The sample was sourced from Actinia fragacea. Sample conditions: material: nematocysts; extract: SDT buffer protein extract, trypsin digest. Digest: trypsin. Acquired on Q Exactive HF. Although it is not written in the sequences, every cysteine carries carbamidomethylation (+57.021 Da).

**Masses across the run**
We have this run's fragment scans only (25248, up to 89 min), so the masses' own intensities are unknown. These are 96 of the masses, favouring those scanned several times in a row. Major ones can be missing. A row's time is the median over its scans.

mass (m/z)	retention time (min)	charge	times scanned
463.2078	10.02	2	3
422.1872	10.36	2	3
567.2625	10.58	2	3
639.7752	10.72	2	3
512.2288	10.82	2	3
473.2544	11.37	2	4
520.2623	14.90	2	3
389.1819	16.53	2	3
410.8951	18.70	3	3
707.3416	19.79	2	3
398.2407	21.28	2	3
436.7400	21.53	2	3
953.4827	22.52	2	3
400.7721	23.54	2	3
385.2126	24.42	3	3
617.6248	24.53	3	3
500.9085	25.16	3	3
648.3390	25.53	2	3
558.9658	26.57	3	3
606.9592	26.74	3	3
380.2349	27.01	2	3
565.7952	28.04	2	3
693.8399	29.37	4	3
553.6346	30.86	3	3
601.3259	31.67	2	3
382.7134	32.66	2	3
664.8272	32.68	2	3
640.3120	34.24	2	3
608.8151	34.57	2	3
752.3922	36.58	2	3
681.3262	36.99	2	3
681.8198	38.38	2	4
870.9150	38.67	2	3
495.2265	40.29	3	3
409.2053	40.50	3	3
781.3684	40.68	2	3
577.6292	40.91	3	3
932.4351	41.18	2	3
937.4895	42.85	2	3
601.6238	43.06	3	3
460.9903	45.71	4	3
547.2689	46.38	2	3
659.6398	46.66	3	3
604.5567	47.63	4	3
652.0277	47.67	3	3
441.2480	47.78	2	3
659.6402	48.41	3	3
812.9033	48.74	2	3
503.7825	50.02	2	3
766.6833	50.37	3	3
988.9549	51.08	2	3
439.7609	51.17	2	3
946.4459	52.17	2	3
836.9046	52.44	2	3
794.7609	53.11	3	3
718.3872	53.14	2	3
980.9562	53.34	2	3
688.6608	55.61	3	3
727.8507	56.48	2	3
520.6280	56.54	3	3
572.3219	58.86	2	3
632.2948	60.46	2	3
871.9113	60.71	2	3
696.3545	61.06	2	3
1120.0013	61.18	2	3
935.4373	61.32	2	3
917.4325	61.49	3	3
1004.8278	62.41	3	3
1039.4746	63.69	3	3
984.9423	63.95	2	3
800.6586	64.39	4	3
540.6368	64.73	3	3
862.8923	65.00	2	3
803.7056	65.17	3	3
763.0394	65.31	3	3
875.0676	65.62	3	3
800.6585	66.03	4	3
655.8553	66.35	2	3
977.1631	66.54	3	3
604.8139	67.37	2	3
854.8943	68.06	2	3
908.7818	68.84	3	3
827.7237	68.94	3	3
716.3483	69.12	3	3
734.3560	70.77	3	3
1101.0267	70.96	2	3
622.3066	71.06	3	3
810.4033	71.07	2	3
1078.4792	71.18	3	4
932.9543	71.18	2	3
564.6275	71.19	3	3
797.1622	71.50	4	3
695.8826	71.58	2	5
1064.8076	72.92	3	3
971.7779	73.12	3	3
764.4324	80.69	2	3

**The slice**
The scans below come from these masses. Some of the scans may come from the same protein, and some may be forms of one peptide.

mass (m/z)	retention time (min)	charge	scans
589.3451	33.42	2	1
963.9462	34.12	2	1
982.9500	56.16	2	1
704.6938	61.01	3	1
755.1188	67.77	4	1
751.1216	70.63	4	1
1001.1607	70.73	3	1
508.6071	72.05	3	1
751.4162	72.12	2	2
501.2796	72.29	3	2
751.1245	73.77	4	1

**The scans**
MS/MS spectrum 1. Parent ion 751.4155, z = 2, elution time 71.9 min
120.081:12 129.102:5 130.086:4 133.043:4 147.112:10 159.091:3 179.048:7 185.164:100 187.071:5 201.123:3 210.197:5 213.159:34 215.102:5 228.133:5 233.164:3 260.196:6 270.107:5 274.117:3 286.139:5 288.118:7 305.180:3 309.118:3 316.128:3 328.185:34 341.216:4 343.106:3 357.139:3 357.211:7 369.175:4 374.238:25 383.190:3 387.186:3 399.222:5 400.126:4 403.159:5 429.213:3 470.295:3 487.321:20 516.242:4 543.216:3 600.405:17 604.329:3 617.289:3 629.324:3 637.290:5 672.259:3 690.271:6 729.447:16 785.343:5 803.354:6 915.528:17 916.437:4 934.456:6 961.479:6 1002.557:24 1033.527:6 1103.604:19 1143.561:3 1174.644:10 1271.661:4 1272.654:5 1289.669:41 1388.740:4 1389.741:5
Likeliest peptide: IVDATSWELLNLK (confidence 0.99)
Protein: Uncharacterized protein LOC116287357 (LOC116287357, A0A6P8H0D8, Actinia tenebrosa)
Ion assignments:
120.081 12 unknown
129.102 5 y1-H2O
130.086 4 y1-NH3
133.043 4 unknown
147.112 10 y1
159.091 3 imm W
179.048 7 unknown
185.164 100 a2
187.071 5 internal DA
201.123 3 unknown
210.197 5 unknown
213.159 34 b2
215.102 5 internal VD
228.133 5 internal LN
233.164 3 unknown
260.196 6 y2
270.107 5 internal DAT-H2O
274.117 3 internal SW
286.139 5 internal VDA
288.118 7 internal DAT
305.180 3 unknown
309.118 3 unknown
316.128 3 internal WE
328.185 34 b3
341.216 4 internal LLN
343.106 3 unknown
357.139 3 unknown
357.211 7 y3-NH3
369.175 4 unknown
374.238 25 y3
383.190 3 unknown
387.186 3 internal VDAT
399.222 5 b4
400.126 4 unknown
403.159 5 internal SWE
429.213 3 internal WEL
470.295 3 y4-NH3
487.321 20 y4
516.242 4 internal SWEL
543.216 3 unknown
600.405 17 y5
604.329 3 unknown
617.289 3 unknown
629.324 3 unknown
637.290 5 unknown
672.259 3 unknown
690.271 6 unknown
729.447 16 y6
785.343 5 unknown
803.354 6 unknown
915.528 17 y7
916.437 4 unknown
934.456 6 unknown
961.479 6 unknown
1002.557 24 y8
1033.527 6 unknown
1103.604 19 y9
1143.561 3 unknown
1174.644 10 y10
1271.661 4 y11-H2O
1272.654 5 y11-H2O+i
1289.669 41 y11
1388.740 4 y12
1389.741 5 y12+i

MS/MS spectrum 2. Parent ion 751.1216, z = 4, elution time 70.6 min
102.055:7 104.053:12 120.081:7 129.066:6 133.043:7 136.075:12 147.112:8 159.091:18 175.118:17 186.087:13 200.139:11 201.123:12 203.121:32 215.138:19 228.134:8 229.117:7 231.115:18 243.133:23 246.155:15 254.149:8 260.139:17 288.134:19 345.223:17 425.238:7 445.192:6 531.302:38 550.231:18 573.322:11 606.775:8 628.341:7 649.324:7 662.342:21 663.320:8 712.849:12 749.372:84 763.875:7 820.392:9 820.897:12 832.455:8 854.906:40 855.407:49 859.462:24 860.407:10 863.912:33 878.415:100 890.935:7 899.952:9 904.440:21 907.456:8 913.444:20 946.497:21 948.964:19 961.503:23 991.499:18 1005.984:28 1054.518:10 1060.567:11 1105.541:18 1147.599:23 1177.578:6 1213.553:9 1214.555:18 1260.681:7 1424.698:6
Likeliest peptide: MVGFDPDKAGGHLVTGGSVANIESMWVAR (confidence 0.99)
Protein: Uncharacterized protein LOC116287357 (LOC116287357, A0A6P8H0D8, Actinia tenebrosa)
Ion assignments:
102.055 7 imm E
104.053 12 imm M
120.081 7 imm F
129.066 6 internal AG
133.043 7 unknown
136.075 12 unknown
147.112 8 unknown
159.091 18 imm W
175.118 17 y1
186.087 13 internal AN
200.139 11 internal KA
201.123 12 internal VT
203.121 32 a2
215.138 19 internal IE-CO
228.134 8 internal NI
229.117 7 unknown
231.115 18 b2
243.133 23 internal IE
246.155 15 y2
254.149 8 unknown
260.139 17 a3
288.134 19 b3
345.223 17 y3
425.238 7 unknown
445.192 6 unknown
531.302 38 y4
550.231 18 b5
573.322 11 unknown
606.775 8 b12^2
628.341 7 unknown
649.324 7 unknown
662.342 21 y5
663.320 8 b13^2
712.849 12 b14^2
749.372 84 y6
763.875 7 unknown
820.392 9 b17^2
820.897 12 b17^2+i
832.455 8 unknown
854.906 40 b18-H2O^2
855.407 49 b18-H2O^2+i
859.462 24 unknown
860.407 10 y7-H2O
863.912 33 b18^2
878.415 100 y7
890.935 7 unknown
899.952 9 unknown
904.440 21 b19-H2O^2
907.456 8 unknown
913.444 20 b19^2
946.497 21 unknown
948.964 19 b20^2
961.503 23 unknown
991.499 18 y8
1005.984 28 b21^2
1054.518 10 unknown
1060.567 11 unknown
1105.541 18 y9
1147.599 23 unknown
1177.578 6 unknown
1213.553 9 unknown
1214.555 18 unknown
1260.681 7 unknown
1424.698 6 b14

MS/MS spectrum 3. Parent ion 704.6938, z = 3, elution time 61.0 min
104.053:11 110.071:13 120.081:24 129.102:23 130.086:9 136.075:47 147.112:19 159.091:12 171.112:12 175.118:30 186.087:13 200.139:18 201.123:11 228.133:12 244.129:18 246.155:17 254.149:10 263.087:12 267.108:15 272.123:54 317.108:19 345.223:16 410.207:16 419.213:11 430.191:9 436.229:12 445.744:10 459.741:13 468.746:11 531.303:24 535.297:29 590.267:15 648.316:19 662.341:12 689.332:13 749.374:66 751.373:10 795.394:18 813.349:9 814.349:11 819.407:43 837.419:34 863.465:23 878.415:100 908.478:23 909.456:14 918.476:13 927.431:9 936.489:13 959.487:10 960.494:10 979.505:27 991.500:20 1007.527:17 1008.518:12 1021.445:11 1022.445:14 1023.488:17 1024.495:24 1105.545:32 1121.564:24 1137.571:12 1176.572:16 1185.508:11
Against scan 2, this peptide measures about 889.40 Da lighter. The peaks in common include that scan's y2, y3, y4, y5, y6, y7, y8 and y9. Shifted by that mass, divided by the ion's charge: scan 2's b14 to 535.30 (b6 here), b18^2 to 419.21 (b10^2 here), b19^2 to 468.75 (b11^2 here).
Likeliest peptide: AGGHLVTGGSVANIESMWVAR (confidence 0.99)
Protein: Uncharacterized protein LOC116287357 (LOC116287357, A0A6P8H0D8, Actinia tenebrosa)
Ion assignments:
104.053 11 imm M
110.071 13 imm H
120.081 24 unknown
129.102 23 unknown
130.086 9 unknown
136.075 47 unknown
147.112 19 unknown
159.091 12 imm W
171.112 12 internal VA
175.118 30 y1
186.087 13 b3
200.139 18 internal NI-CO
201.123 11 internal VT
228.133 12 internal NI
244.129 18 internal GSV
246.155 17 y2
254.149 10 unknown
263.087 12 unknown
267.108 15 unknown
272.123 54 unknown
317.108 19 unknown
345.223 16 y3
410.207 16 b10-H2O^2
419.213 11 b10^2
430.191 9 unknown
436.229 12 b5
445.744 10 unknown
459.741 13 b11-H2O^2
468.746 11 b11^2
531.303 24 y4
535.297 29 b6
590.267 15 unknown
648.316 19 unknown
662.341 12 y5
689.332 13 unknown
749.374 66 y6
751.373 10 unknown
795.394 18 unknown
813.349 9 unknown
814.349 11 unknown
819.407 43 b10-H2O
837.419 34 b10
863.465 23 unknown
878.415 100 y7
908.478 23 unknown
909.456 14 unknown
918.476 13 b11-H2O
927.431 9 unknown
936.489 13 b11
959.487 10 unknown
960.494 10 unknown
979.505 27 unknown
991.500 20 y8
1007.527 17 b12
1008.518 12 unknown
1021.445 11 unknown
1022.445 14 unknown
1023.488 17 unknown
1024.495 24 unknown
1105.545 32 y9
1121.564 24 b13
1137.571 12 unknown
1176.572 16 y10
1185.508 11 unknown
Further peaks fit a co-eluting peptide: DSNLALFGSDLEK [z=2] - y1 147.11, b3 317.11, b4 430.19, y6 648.32, y9 979.51

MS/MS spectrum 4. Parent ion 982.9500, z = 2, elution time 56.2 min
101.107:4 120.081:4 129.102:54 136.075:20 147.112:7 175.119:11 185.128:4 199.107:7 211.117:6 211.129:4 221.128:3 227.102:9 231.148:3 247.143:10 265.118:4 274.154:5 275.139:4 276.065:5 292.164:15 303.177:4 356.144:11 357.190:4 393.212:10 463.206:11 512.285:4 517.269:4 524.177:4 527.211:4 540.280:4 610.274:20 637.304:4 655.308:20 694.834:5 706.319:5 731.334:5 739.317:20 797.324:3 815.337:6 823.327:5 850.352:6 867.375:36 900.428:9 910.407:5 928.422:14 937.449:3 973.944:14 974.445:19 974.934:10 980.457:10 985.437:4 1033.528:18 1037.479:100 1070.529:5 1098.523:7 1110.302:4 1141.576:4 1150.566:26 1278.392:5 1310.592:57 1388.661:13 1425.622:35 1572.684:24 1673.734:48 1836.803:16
Likeliest peptide: KYTFDCIGIQEFCQR (confidence 0.99)
Protein: Uncharacterized protein LOC116287357 (LOC116287357, A0A6P8H0D8, Actinia tenebrosa)
Ion assignments:
101.107 4 a1
120.081 4 imm F
129.102 54 unknown
136.075 20 imm Y
147.112 7 unknown
175.119 11 y1
185.128 4 unknown
199.107 7 unknown
211.117 6 unknown
211.129 4 unknown
221.128 3 unknown
227.102 9 unknown
231.148 3 unknown
247.143 10 unknown
265.118 4 internal YT
274.154 5 b2-H2O
275.139 4 b2-NH3
276.065 5 internal DC
292.164 15 b2
303.177 4 y2
356.144 11 unknown
357.190 4 unknown
393.212 10 b3
463.206 11 y3
512.285 4 a4
517.269 4 unknown
524.177 4 internal TFDC
527.211 4 internal YTFD
540.280 4 b4
610.274 20 y4
637.304 4 unknown
655.308 20 b5
694.834 5 unknown
706.319 5 unknown
731.334 5 unknown
739.317 20 y5
797.324 3 b6-H2O
815.337 6 b6
823.327 5 unknown
850.352 6 y6-NH3
867.375 36 y6
900.428 9 a7
910.407 5 b7-H2O
928.422 14 b7
937.449 3 unknown
973.944 14 prec-H2O^2
974.445 19 prec-NH3^2
974.934 10 unknown
980.457 10 y7
985.437 4 b8
1033.528 18 unknown
1037.479 100 y8
1070.529 5 a9
1098.523 7 b9
1110.302 4 unknown
1141.576 4 unknown
1150.566 26 y9
1278.392 5 unknown
1310.592 57 y10
1388.661 13 unknown
1425.622 35 y11
1572.684 24 y12
1673.734 48 y13
1836.803 16 y14

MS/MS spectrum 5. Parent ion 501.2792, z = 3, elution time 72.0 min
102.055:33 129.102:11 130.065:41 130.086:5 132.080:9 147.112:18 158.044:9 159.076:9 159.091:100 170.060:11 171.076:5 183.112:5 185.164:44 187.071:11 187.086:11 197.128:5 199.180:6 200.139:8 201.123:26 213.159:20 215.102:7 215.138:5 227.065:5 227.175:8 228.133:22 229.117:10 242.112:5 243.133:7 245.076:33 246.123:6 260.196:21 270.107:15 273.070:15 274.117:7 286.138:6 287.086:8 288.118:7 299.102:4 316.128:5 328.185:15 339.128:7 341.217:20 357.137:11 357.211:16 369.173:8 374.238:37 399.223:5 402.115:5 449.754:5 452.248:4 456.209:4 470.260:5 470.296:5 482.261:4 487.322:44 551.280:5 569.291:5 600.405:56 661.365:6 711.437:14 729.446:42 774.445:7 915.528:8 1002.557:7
Same neutral mass as scan 1, at another charge and at about the same time. Shared peaks include that scan's y1, y2, y3, y4, y5, y6, y7 and y8.
Likeliest peptide: IVDATSWELLNLK (confidence 0.99)
Protein: Uncharacterized protein LOC116287357 (LOC116287357, A0A6P8H0D8, Actinia tenebrosa)
Ion assignments:
102.055 33 imm E
129.102 11 y1-H2O
130.065 41 unknown
130.086 5 y1-NH3
132.080 9 unknown
147.112 18 y1
158.044 9 unknown
159.076 9 internal DA-CO
159.091 100 imm W
170.060 11 unknown
171.076 5 unknown
183.112 5 unknown
185.164 44 a2
187.071 11 internal DA
187.086 11 unknown
197.128 5 unknown
199.180 6 internal LL-CO
200.139 8 internal LN-CO
201.123 26 unknown
213.159 20 b2
215.102 7 internal VD
215.138 5 internal EL-CO
227.065 5 unknown
227.175 8 internal LL
228.133 22 internal LN
229.117 10 unknown
242.112 5 unknown
243.133 7 internal EL
245.076 33 unknown
246.123 6 internal SW-CO
260.196 21 y2
270.107 15 internal DAT-H2O
273.070 15 unknown
274.117 7 internal SW
286.138 6 internal VDA
287.086 8 unknown
288.118 7 internal DAT
299.102 4 unknown
316.128 5 internal WE
328.185 15 b3
339.128 7 unknown
341.217 20 internal LLN
357.137 11 unknown
357.211 16 y3-NH3
369.173 8 unknown
374.238 37 y3
399.223 5 b4
402.115 5 unknown
449.754 5 y7-NH3^2
452.248 4 unknown
456.209 4 unknown
470.260 5 internal ELLN
470.296 5 y4-NH3
482.261 4 b5-H2O
487.322 44 y4
551.280 5 unknown
569.291 5 b6-H2O
600.405 56 y5
661.365 6 unknown
711.437 14 y6-H2O
729.446 42 y6
774.445 7 unknown
915.528 8 y7
1002.557 7 y8

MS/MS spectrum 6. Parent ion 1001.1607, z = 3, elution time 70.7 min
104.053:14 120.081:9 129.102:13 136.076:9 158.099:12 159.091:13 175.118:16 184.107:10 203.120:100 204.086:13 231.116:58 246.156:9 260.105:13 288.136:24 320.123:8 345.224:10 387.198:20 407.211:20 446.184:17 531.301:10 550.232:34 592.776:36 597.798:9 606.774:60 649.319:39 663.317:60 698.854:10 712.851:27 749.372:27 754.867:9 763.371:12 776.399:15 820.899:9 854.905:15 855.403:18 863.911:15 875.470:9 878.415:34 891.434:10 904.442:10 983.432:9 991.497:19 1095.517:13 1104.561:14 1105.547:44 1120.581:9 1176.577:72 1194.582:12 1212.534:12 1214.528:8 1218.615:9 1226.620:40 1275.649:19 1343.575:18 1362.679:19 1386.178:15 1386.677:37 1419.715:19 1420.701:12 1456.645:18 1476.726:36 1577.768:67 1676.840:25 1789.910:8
The same neutral mass as scan 2, in a different charge state and at about the same time. Shared peaks include scan 2's y1, y2, y3, y4, y6, y7, y8 and y9.
Likeliest peptide: MVGFDPDKAGGHLVTGGSVANIESMWVAR (confidence 0.99)
Protein: Uncharacterized protein LOC116287357 (LOC116287357, A0A6P8H0D8, Actinia tenebrosa)
Ion assignments:
104.053 14 imm M
120.081 9 imm F
129.102 13 unknown
136.076 9 unknown
158.099 12 unknown
159.091 13 imm W
175.118 16 y1
184.107 10 unknown
203.120 100 a2
204.086 13 unknown
231.116 58 b2
246.156 9 y2
260.105 13 unknown
288.136 24 b3
320.123 8 internal GFD
345.224 10 y3
387.198 20 unknown
407.211 20 unknown
446.184 17 unknown
531.301 10 y4
550.232 34 b5
592.776 36 unknown
597.798 9 unknown
606.774 60 b12^2
649.319 39 unknown
663.317 60 b13^2
698.854 10 unknown
712.851 27 b14^2
749.372 27 y6
754.867 9 b15-NH3^2
763.371 12 b15^2
776.399 15 unknown
820.899 9 unknown
854.905 15 b18-H2O^2
855.403 18 b18-NH3^2
863.911 15 b18^2
875.470 9 unknown
878.415 34 y7
891.434 10 unknown
904.442 10 b19-H2O^2
983.432 9 unknown
991.497 19 y8
1095.517 13 unknown
1104.561 14 unknown
1105.547 44 y9
1120.581 9 y22^2
1176.577 72 y10
1194.582 12 unknown
1212.534 12 b12
1214.528 8 unknown
1218.615 9 unknown
1226.620 40 y24^2
1275.649 19 y11
1343.575 18 unknown
1362.679 19 y12
1386.178 15 y27^2
1386.677 37 y27^2+i
1419.715 19 unknown
1420.701 12 unknown
1456.645 18 unknown
1476.726 36 y14
1577.768 67 y15
1676.840 25 y16
1789.910 8 y17
Further peaks fit a co-eluting peptide: QMWVLEQDNDEGVYFK [z=2] - b2 260.11, b3 446.18, y10 1214.53, y11 1343.58, y12 1456.65

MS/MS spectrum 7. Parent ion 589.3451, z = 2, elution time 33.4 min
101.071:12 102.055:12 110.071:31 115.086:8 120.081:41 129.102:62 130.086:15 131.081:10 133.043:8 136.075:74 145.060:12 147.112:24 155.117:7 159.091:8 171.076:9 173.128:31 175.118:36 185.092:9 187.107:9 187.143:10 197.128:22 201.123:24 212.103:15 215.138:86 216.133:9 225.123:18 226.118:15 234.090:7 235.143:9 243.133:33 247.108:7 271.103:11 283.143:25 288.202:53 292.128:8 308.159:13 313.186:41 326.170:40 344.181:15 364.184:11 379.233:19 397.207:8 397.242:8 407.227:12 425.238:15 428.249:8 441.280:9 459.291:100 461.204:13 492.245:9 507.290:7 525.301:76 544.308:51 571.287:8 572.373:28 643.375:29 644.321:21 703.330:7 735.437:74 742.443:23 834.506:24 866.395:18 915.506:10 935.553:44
Likeliest peptide: ELTVYLPSKK (confidence 0.99)
Protein: Uncharacterized protein LOC116287357 (LOC116287357, A0A6P8H0D8, Actinia tenebrosa)
Ion assignments:
101.071 12 unknown
102.055 12 a1
110.071 31 unknown
115.086 8 unknown
120.081 41 unknown
129.102 62 y1-H2O
130.086 15 y1-NH3
131.081 10 unknown
133.043 8 unknown
136.075 74 imm Y
145.060 12 unknown
147.112 24 y1
155.117 7 unknown
159.091 8 unknown
171.076 9 unknown
173.128 31 internal TV-CO
175.118 36 unknown
185.092 9 internal PS
187.107 9 unknown
187.143 10 unknown
197.128 22 unknown
201.123 24 internal TV
212.103 15 unknown
215.138 86 a2
216.133 9 internal SK
225.123 18 b2-H2O
226.118 15 unknown
234.090 7 unknown
235.143 9 unknown
243.133 33 b2
247.108 7 unknown
271.103 11 unknown
283.143 25 unknown
288.202 53 unknown
292.128 8 unknown
308.159 13 unknown
313.186 41 internal PSK
326.170 40 b3-H2O
344.181 15 b3
364.184 11 internal TVY
379.233 19 unknown
397.207 8 unknown
397.242 8 unknown
407.227 12 unknown
425.238 15 b4-H2O
428.249 8 unknown
441.280 9 y4-H2O
459.291 100 y4
461.204 13 unknown
492.245 9 unknown
507.290 7 b9-H2O^2
525.301 76 unknown
544.308 51 unknown
571.287 8 unknown
572.373 28 y5
643.375 29 unknown
644.321 21 unknown
703.330 7 unknown
735.437 74 y6
742.443 23 unknown
834.506 24 y7
866.395 18 unknown
915.506 10 unknown
935.553 44 y8

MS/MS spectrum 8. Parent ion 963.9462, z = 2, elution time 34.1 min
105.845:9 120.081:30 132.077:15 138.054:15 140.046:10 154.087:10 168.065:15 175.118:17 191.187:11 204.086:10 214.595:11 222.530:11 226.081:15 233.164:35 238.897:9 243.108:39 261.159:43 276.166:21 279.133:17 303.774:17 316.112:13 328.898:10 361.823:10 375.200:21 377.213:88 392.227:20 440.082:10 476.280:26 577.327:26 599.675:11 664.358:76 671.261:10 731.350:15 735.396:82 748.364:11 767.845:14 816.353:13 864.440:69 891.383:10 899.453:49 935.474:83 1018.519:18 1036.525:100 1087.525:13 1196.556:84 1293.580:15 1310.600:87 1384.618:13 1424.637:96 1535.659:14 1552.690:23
Likeliest peptide: LFNQNNCTAEASTVTTR (confidence 0.99)
Protein: Uncharacterized protein LOC116287357 (LOC116287357, A0A6P8H0D8, Actinia tenebrosa)
Ion assignments:
105.845 9 unknown
120.081 30 imm F
132.077 15 unknown
138.054 15 unknown
140.046 10 unknown
154.087 10 unknown
168.065 15 unknown
175.118 17 y1
191.187 11 unknown
204.086 10 unknown
214.595 11 unknown
222.530 11 unknown
226.081 15 unknown
233.164 35 a2
238.897 9 unknown
243.108 39 internal NQ
261.159 43 b2
276.166 21 y2
279.133 17 unknown
303.774 17 unknown
316.112 13 unknown
328.898 10 unknown
361.823 10 unknown
375.200 21 b3
377.213 88 y3
392.227 20 unknown
440.082 10 unknown
476.280 26 y4
577.327 26 y5
599.675 11 unknown
664.358 76 y6
671.261 10 unknown
731.350 15 b6
735.396 82 y7
748.364 11 unknown
767.845 14 y14-H2O^2
816.353 13 unknown
864.440 69 y8
891.383 10 b7
899.453 49 unknown
935.474 83 y9
1018.519 18 y10-H2O
1036.525 100 y10
1087.525 13 unknown
1196.556 84 y11
1293.580 15 y12-NH3
1310.600 87 y12
1384.618 13 unknown
1424.637 96 y13
1535.659 14 y14-NH3
1552.690 23 y14

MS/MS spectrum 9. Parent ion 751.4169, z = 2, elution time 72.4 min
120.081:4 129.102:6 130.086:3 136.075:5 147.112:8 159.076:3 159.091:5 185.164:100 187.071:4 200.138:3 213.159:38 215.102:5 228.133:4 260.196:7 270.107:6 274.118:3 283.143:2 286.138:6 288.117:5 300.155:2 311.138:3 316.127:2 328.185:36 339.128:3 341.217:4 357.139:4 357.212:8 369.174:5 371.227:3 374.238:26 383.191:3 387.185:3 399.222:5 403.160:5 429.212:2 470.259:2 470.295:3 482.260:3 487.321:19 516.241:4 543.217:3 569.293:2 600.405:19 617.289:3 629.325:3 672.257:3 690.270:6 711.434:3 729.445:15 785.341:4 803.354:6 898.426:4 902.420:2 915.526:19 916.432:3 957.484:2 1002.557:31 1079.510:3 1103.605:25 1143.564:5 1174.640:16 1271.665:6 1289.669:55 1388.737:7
Same precursor as scan 1. Shared peaks include scan 1's y5, y6, y7, y8, y9, y10, y11 and y12.
Likeliest peptide: IVDATSWELLNLK (confidence 0.99)
Protein: Uncharacterized protein LOC116287357 (LOC116287357, A0A6P8H0D8, Actinia tenebrosa)
Ion assignments:
120.081 4 unknown
129.102 6 y1-H2O
130.086 3 y1-NH3
136.075 5 unknown
147.112 8 y1
159.076 3 internal DA-CO
159.091 5 imm W
185.164 100 a2
187.071 4 internal DA
200.138 3 internal LN-CO
213.159 38 b2
215.102 5 internal VD
228.133 4 internal LN
260.196 7 y2
270.107 6 internal DAT-H2O
274.118 3 internal SW
283.143 2 unknown
286.138 6 internal VDA
288.117 5 internal DAT
300.155 2 unknown
311.138 3 unknown
316.127 2 internal WE
328.185 36 b3
339.128 3 unknown
341.217 4 internal LLN
357.139 4 unknown
357.212 8 y3-NH3
369.174 5 unknown
371.227 3 a4
374.238 26 y3
383.191 3 unknown
387.185 3 internal VDAT
399.222 5 b4
403.160 5 internal SWE
429.212 2 internal WEL
470.259 2 internal ELLN
470.295 3 y4-NH3
482.260 3 b5-H2O
487.321 19 y4
516.241 4 internal SWEL
543.217 3 unknown
569.293 2 b6-H2O
600.405 19 y5
617.289 3 unknown
629.325 3 unknown
672.257 3 unknown
690.270 6 unknown
711.434 3 y6-H2O
729.445 15 y6
785.341 4 unknown
803.354 6 unknown
898.426 4 unknown
902.420 2 b8
915.526 19 y7
916.432 3 unknown
957.484 2 unknown
1002.557 31 y8
1079.510 3 unknown
1103.605 25 y9
1143.564 5 unknown
1174.640 16 y10
1271.665 6 y11-H2O
1289.669 55 y11
1388.737 7 y12

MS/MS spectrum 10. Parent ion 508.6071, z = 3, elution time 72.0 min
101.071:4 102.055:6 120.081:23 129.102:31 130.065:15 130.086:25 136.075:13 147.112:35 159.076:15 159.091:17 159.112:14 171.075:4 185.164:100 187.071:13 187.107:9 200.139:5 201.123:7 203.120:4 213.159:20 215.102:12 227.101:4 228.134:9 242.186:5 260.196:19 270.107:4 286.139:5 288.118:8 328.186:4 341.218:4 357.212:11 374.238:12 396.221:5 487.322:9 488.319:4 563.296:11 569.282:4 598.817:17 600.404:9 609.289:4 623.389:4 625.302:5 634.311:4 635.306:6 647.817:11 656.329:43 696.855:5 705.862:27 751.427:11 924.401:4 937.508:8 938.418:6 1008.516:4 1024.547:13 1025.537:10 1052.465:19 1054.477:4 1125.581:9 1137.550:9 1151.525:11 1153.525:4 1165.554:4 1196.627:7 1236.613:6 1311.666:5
Compared with scan 9, the neutral mass is about 21.98 Da heavier. Shared peaks include that scan's b2, b3, y1, y2, y3, y4 and y5. Moved by the same mass: that scan's b8 to 924.40, y6 to 751.43, y7 to 937.51, y8 to 1024.55, y9 to 1125.58.
Likeliest peptide: IVDATSWELLNLK, carrying a sodium ion in place of a proton (+21.982 Da) at an undetermined site (confidence 0.90)
Protein: Uncharacterized protein LOC116287357 (LOC116287357, A0A6P8H0D8, Actinia tenebrosa)
Ion assignments:
101.071 4 unknown
102.055 6 unknown
120.081 23 unknown
129.102 31 y1-H2O
130.065 15 unknown
130.086 25 y1-NH3
136.075 13 unknown
147.112 35 y1
159.076 15 internal DA-CO
159.091 17 imm W
159.112 14 unknown
171.075 4 unknown
185.164 100 a2
187.071 13 internal DA
187.107 9 internal VD-CO
200.139 5 internal LN-CO
201.123 7 unknown
203.120 4 unknown
213.159 20 b2
215.102 12 internal VD
227.101 4 unknown
228.134 9 internal LN
242.186 5 y2-H2O
260.196 19 y2
270.107 4 internal DAT-H2O
286.139 5 internal VDA
288.118 8 internal DAT
328.186 4 b3
341.218 4 internal LLN
357.212 11 y3-NH3
374.238 12 y3
396.221 5 unknown
487.322 9 y4
488.319 4 unknown
563.296 11 y9^2
569.282 4 unknown
598.817 17 y10^2
600.404 9 y5
609.289 4 unknown
623.389 4 unknown
625.302 5 unknown
634.311 4 unknown
635.306 6 unknown
647.817 11 y11-NH3^2
656.329 43 y11^2
696.855 5 y12-H2O^2
705.862 27 y12^2
751.427 11 y6
924.401 4 b8
937.508 8 y7
938.418 6 unknown
1008.516 4 unknown
1024.547 13 y8
1025.537 10 unknown
1052.465 19 unknown
1054.477 4 unknown
1125.581 9 y9
1137.550 9 unknown
1151.525 11 unknown
1153.525 4 unknown
1165.554 4 unknown
1196.627 7 y10
1236.613 6 unknown
1311.666 5 y11

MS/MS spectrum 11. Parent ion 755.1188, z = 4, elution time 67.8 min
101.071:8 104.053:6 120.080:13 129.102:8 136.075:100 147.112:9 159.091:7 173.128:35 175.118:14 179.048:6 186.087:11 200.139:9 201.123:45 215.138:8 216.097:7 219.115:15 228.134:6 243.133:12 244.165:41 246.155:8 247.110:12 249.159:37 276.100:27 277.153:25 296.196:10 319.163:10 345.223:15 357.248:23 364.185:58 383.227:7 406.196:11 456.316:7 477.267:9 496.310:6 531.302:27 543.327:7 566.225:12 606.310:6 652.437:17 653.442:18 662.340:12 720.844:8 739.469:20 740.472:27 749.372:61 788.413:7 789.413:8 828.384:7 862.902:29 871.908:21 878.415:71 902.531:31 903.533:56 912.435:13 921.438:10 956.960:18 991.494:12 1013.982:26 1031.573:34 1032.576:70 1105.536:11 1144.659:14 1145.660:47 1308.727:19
Against scan 6, this peptide measures about 15.99 Da heavier. The peaks in common include scan 6's y1, y2, y3, y4, y6, y7, y8 and y9. Moved by the same mass, divided by the ion's charge: that scan's b5 to 566.23, b14^2 to 720.84, b18^2 to 871.91.
Likeliest peptide: M[+15.9949]VGFDPDKAGGHLVTGGSVANIESMWVAR (confidence 0.99)
Protein: Uncharacterized protein LOC116287357 (LOC116287357, A0A6P8H0D8, Actinia tenebrosa)
Ion assignments:
101.071 8 unknown
104.053 6 imm M
120.080 13 imm F
129.102 8 unknown
136.075 100 unknown
147.112 9 unknown
159.091 7 imm W
173.128 35 unknown
175.118 14 y1
179.048 6 unknown
186.087 11 internal AGG
200.139 9 unknown
201.123 45 unknown
215.138 8 unknown
216.097 7 internal TGG
219.115 15 a2
228.134 6 unknown
243.133 12 unknown
244.165 41 unknown
246.155 8 y2
247.110 12 b2
249.159 37 unknown
276.100 27 unknown
277.153 25 unknown
296.196 10 unknown
319.163 10 unknown
345.223 15 y3
357.248 23 unknown
364.185 58 unknown
383.227 7 unknown
406.196 11 unknown
456.316 7 unknown
477.267 9 unknown
496.310 6 unknown
531.302 27 y4
543.327 7 unknown
566.225 12 b5
606.310 6 unknown
652.437 17 unknown
653.442 18 unknown
662.340 12 y5
720.844 8 b14^2
739.469 20 unknown
740.472 27 unknown
749.372 61 y6
788.413 7 unknown
789.413 8 unknown
828.384 7 b17^2
862.902 29 b18-H2O^2
871.908 21 b18^2
878.415 71 y7
902.531 31 unknown
903.533 56 unknown
912.435 13 b19-H2O^2
921.438 10 b19^2
956.960 18 b20^2
991.494 12 y8
1013.982 26 b21^2
1031.573 34 unknown
1032.576 70 unknown
1105.536 11 y9
1144.659 14 unknown
1145.660 47 unknown
1308.727 19 unknown

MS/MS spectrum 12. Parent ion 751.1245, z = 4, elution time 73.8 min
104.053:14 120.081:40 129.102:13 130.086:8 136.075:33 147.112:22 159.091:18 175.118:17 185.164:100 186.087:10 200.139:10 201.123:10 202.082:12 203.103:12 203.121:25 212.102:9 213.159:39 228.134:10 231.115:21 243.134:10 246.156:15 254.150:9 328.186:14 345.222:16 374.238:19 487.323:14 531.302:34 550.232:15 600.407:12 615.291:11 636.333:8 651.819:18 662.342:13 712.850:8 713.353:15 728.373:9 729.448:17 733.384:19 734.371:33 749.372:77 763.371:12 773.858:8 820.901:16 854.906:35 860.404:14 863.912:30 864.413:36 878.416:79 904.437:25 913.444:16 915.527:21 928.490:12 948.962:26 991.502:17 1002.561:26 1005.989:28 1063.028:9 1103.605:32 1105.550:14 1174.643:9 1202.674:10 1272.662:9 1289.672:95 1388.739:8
The same neutral mass as scan 6, at another charge, but 3 min later. Recurring here: that scan's y1, y2, y3, y4, y6, y7, y8 and y9.
Likeliest peptide: MVGFDPDKAGGHLVTGGSVANIESMWVAR (confidence 0.99)
Protein: Uncharacterized protein LOC116287357 (LOC116287357, A0A6P8H0D8, Actinia tenebrosa)
Ion assignments:
104.053 14 imm M
120.081 40 imm F
129.102 13 unknown
130.086 8 unknown
136.075 33 unknown
147.112 22 unknown
159.091 18 imm W
175.118 17 y1
185.164 100 internal LV-CO
186.087 10 internal AN
200.139 10 internal KA
201.123 10 internal VT
202.082 12 internal GGS
203.103 12 unknown
203.121 25 a2
212.102 9 unknown
213.159 39 internal LV
228.134 10 internal NI
231.115 21 b2
243.134 10 internal IE
246.156 15 y2
254.150 9 unknown
328.186 14 unknown
345.222 16 y3
374.238 19 unknown
487.323 14 unknown
531.302 34 y4
550.232 15 b5
600.407 12 unknown
615.291 11 unknown
636.333 8 unknown
651.819 18 unknown
662.342 13 y5
712.850 8 b14^2
713.353 15 unknown
728.373 9 unknown
729.448 17 unknown
733.384 19 unknown
734.371 33 unknown
749.372 77 y6
763.371 12 b15^2
773.858 8 unknown
820.901 16 unknown
854.906 35 b18-H2O^2
860.404 14 y7-H2O
863.912 30 b18^2
864.413 36 b18^2+i
878.416 79 y7
904.437 25 b19-H2O^2
913.444 16 b19^2
915.527 21 unknown
928.490 12 unknown
948.962 26 b20^2
991.502 17 y8
1002.561 26 unknown
1005.989 28 b21^2
1063.028 9 unknown
1103.605 32 unknown
1105.550 14 y9
1174.643 9 unknown
1202.674 10 unknown
1272.662 9 unknown
1289.672 95 unknown
1388.739 8 unknown

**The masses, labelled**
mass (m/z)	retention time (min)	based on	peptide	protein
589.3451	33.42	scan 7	ELTVYLPSKK	Uncharacterized protein LOC116287357 (A0A6P8H0D8)
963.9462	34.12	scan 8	LFNQNNCTAEASTVTTR	Uncharacterized protein LOC116287357 (A0A6P8H0D8)
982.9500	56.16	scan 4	KYTFDCIGIQEFCQR	Uncharacterized protein LOC116287357 (A0A6P8H0D8)
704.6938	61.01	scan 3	AGGHLVTGGSVANIESMWVAR	Uncharacterized protein LOC116287357 (A0A6P8H0D8)
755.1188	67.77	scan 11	M[+15.9949]VGFDPDKAGGHLVTGGSVANIESMWVAR	Uncharacterized protein LOC116287357 (A0A6P8H0D8)
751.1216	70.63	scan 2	MVGFDPDKAGGHLVTGGSVANIESMWVAR	Uncharacterized protein LOC116287357 (A0A6P8H0D8)
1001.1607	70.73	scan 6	MVGFDPDKAGGHLVTGGSVANIESMWVAR	Uncharacterized protein LOC116287357 (A0A6P8H0D8)
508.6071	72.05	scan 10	IVDATSWELLNLK with a sodium ion in place of a proton (+21.982 Da) (unlocalised)	Uncharacterized protein LOC116287357 (A0A6P8H0D8)
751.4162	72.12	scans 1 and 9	IVDATSWELLNLK	Uncharacterized protein LOC116287357 (A0A6P8H0D8)
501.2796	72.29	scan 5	IVDATSWELLNLK	Uncharacterized protein LOC116287357 (A0A6P8H0D8)
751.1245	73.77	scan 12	MVGFDPDKAGGHLVTGGSVANIESMWVAR	Uncharacterized protein LOC116287357 (A0A6P8H0D8)

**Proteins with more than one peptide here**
- Scans 1, 2, 3, 4, 5, 6, 7, 8, 9, 10, 11 and 12: 6 peptides of Uncharacterized protein LOC116287357 (LOC116287357, A0A6P8H0D8, Actinia tenebrosa). These scans cover residues 138-154, 166-194, 218-227, 232-244 and 272-286 of its 946 residues.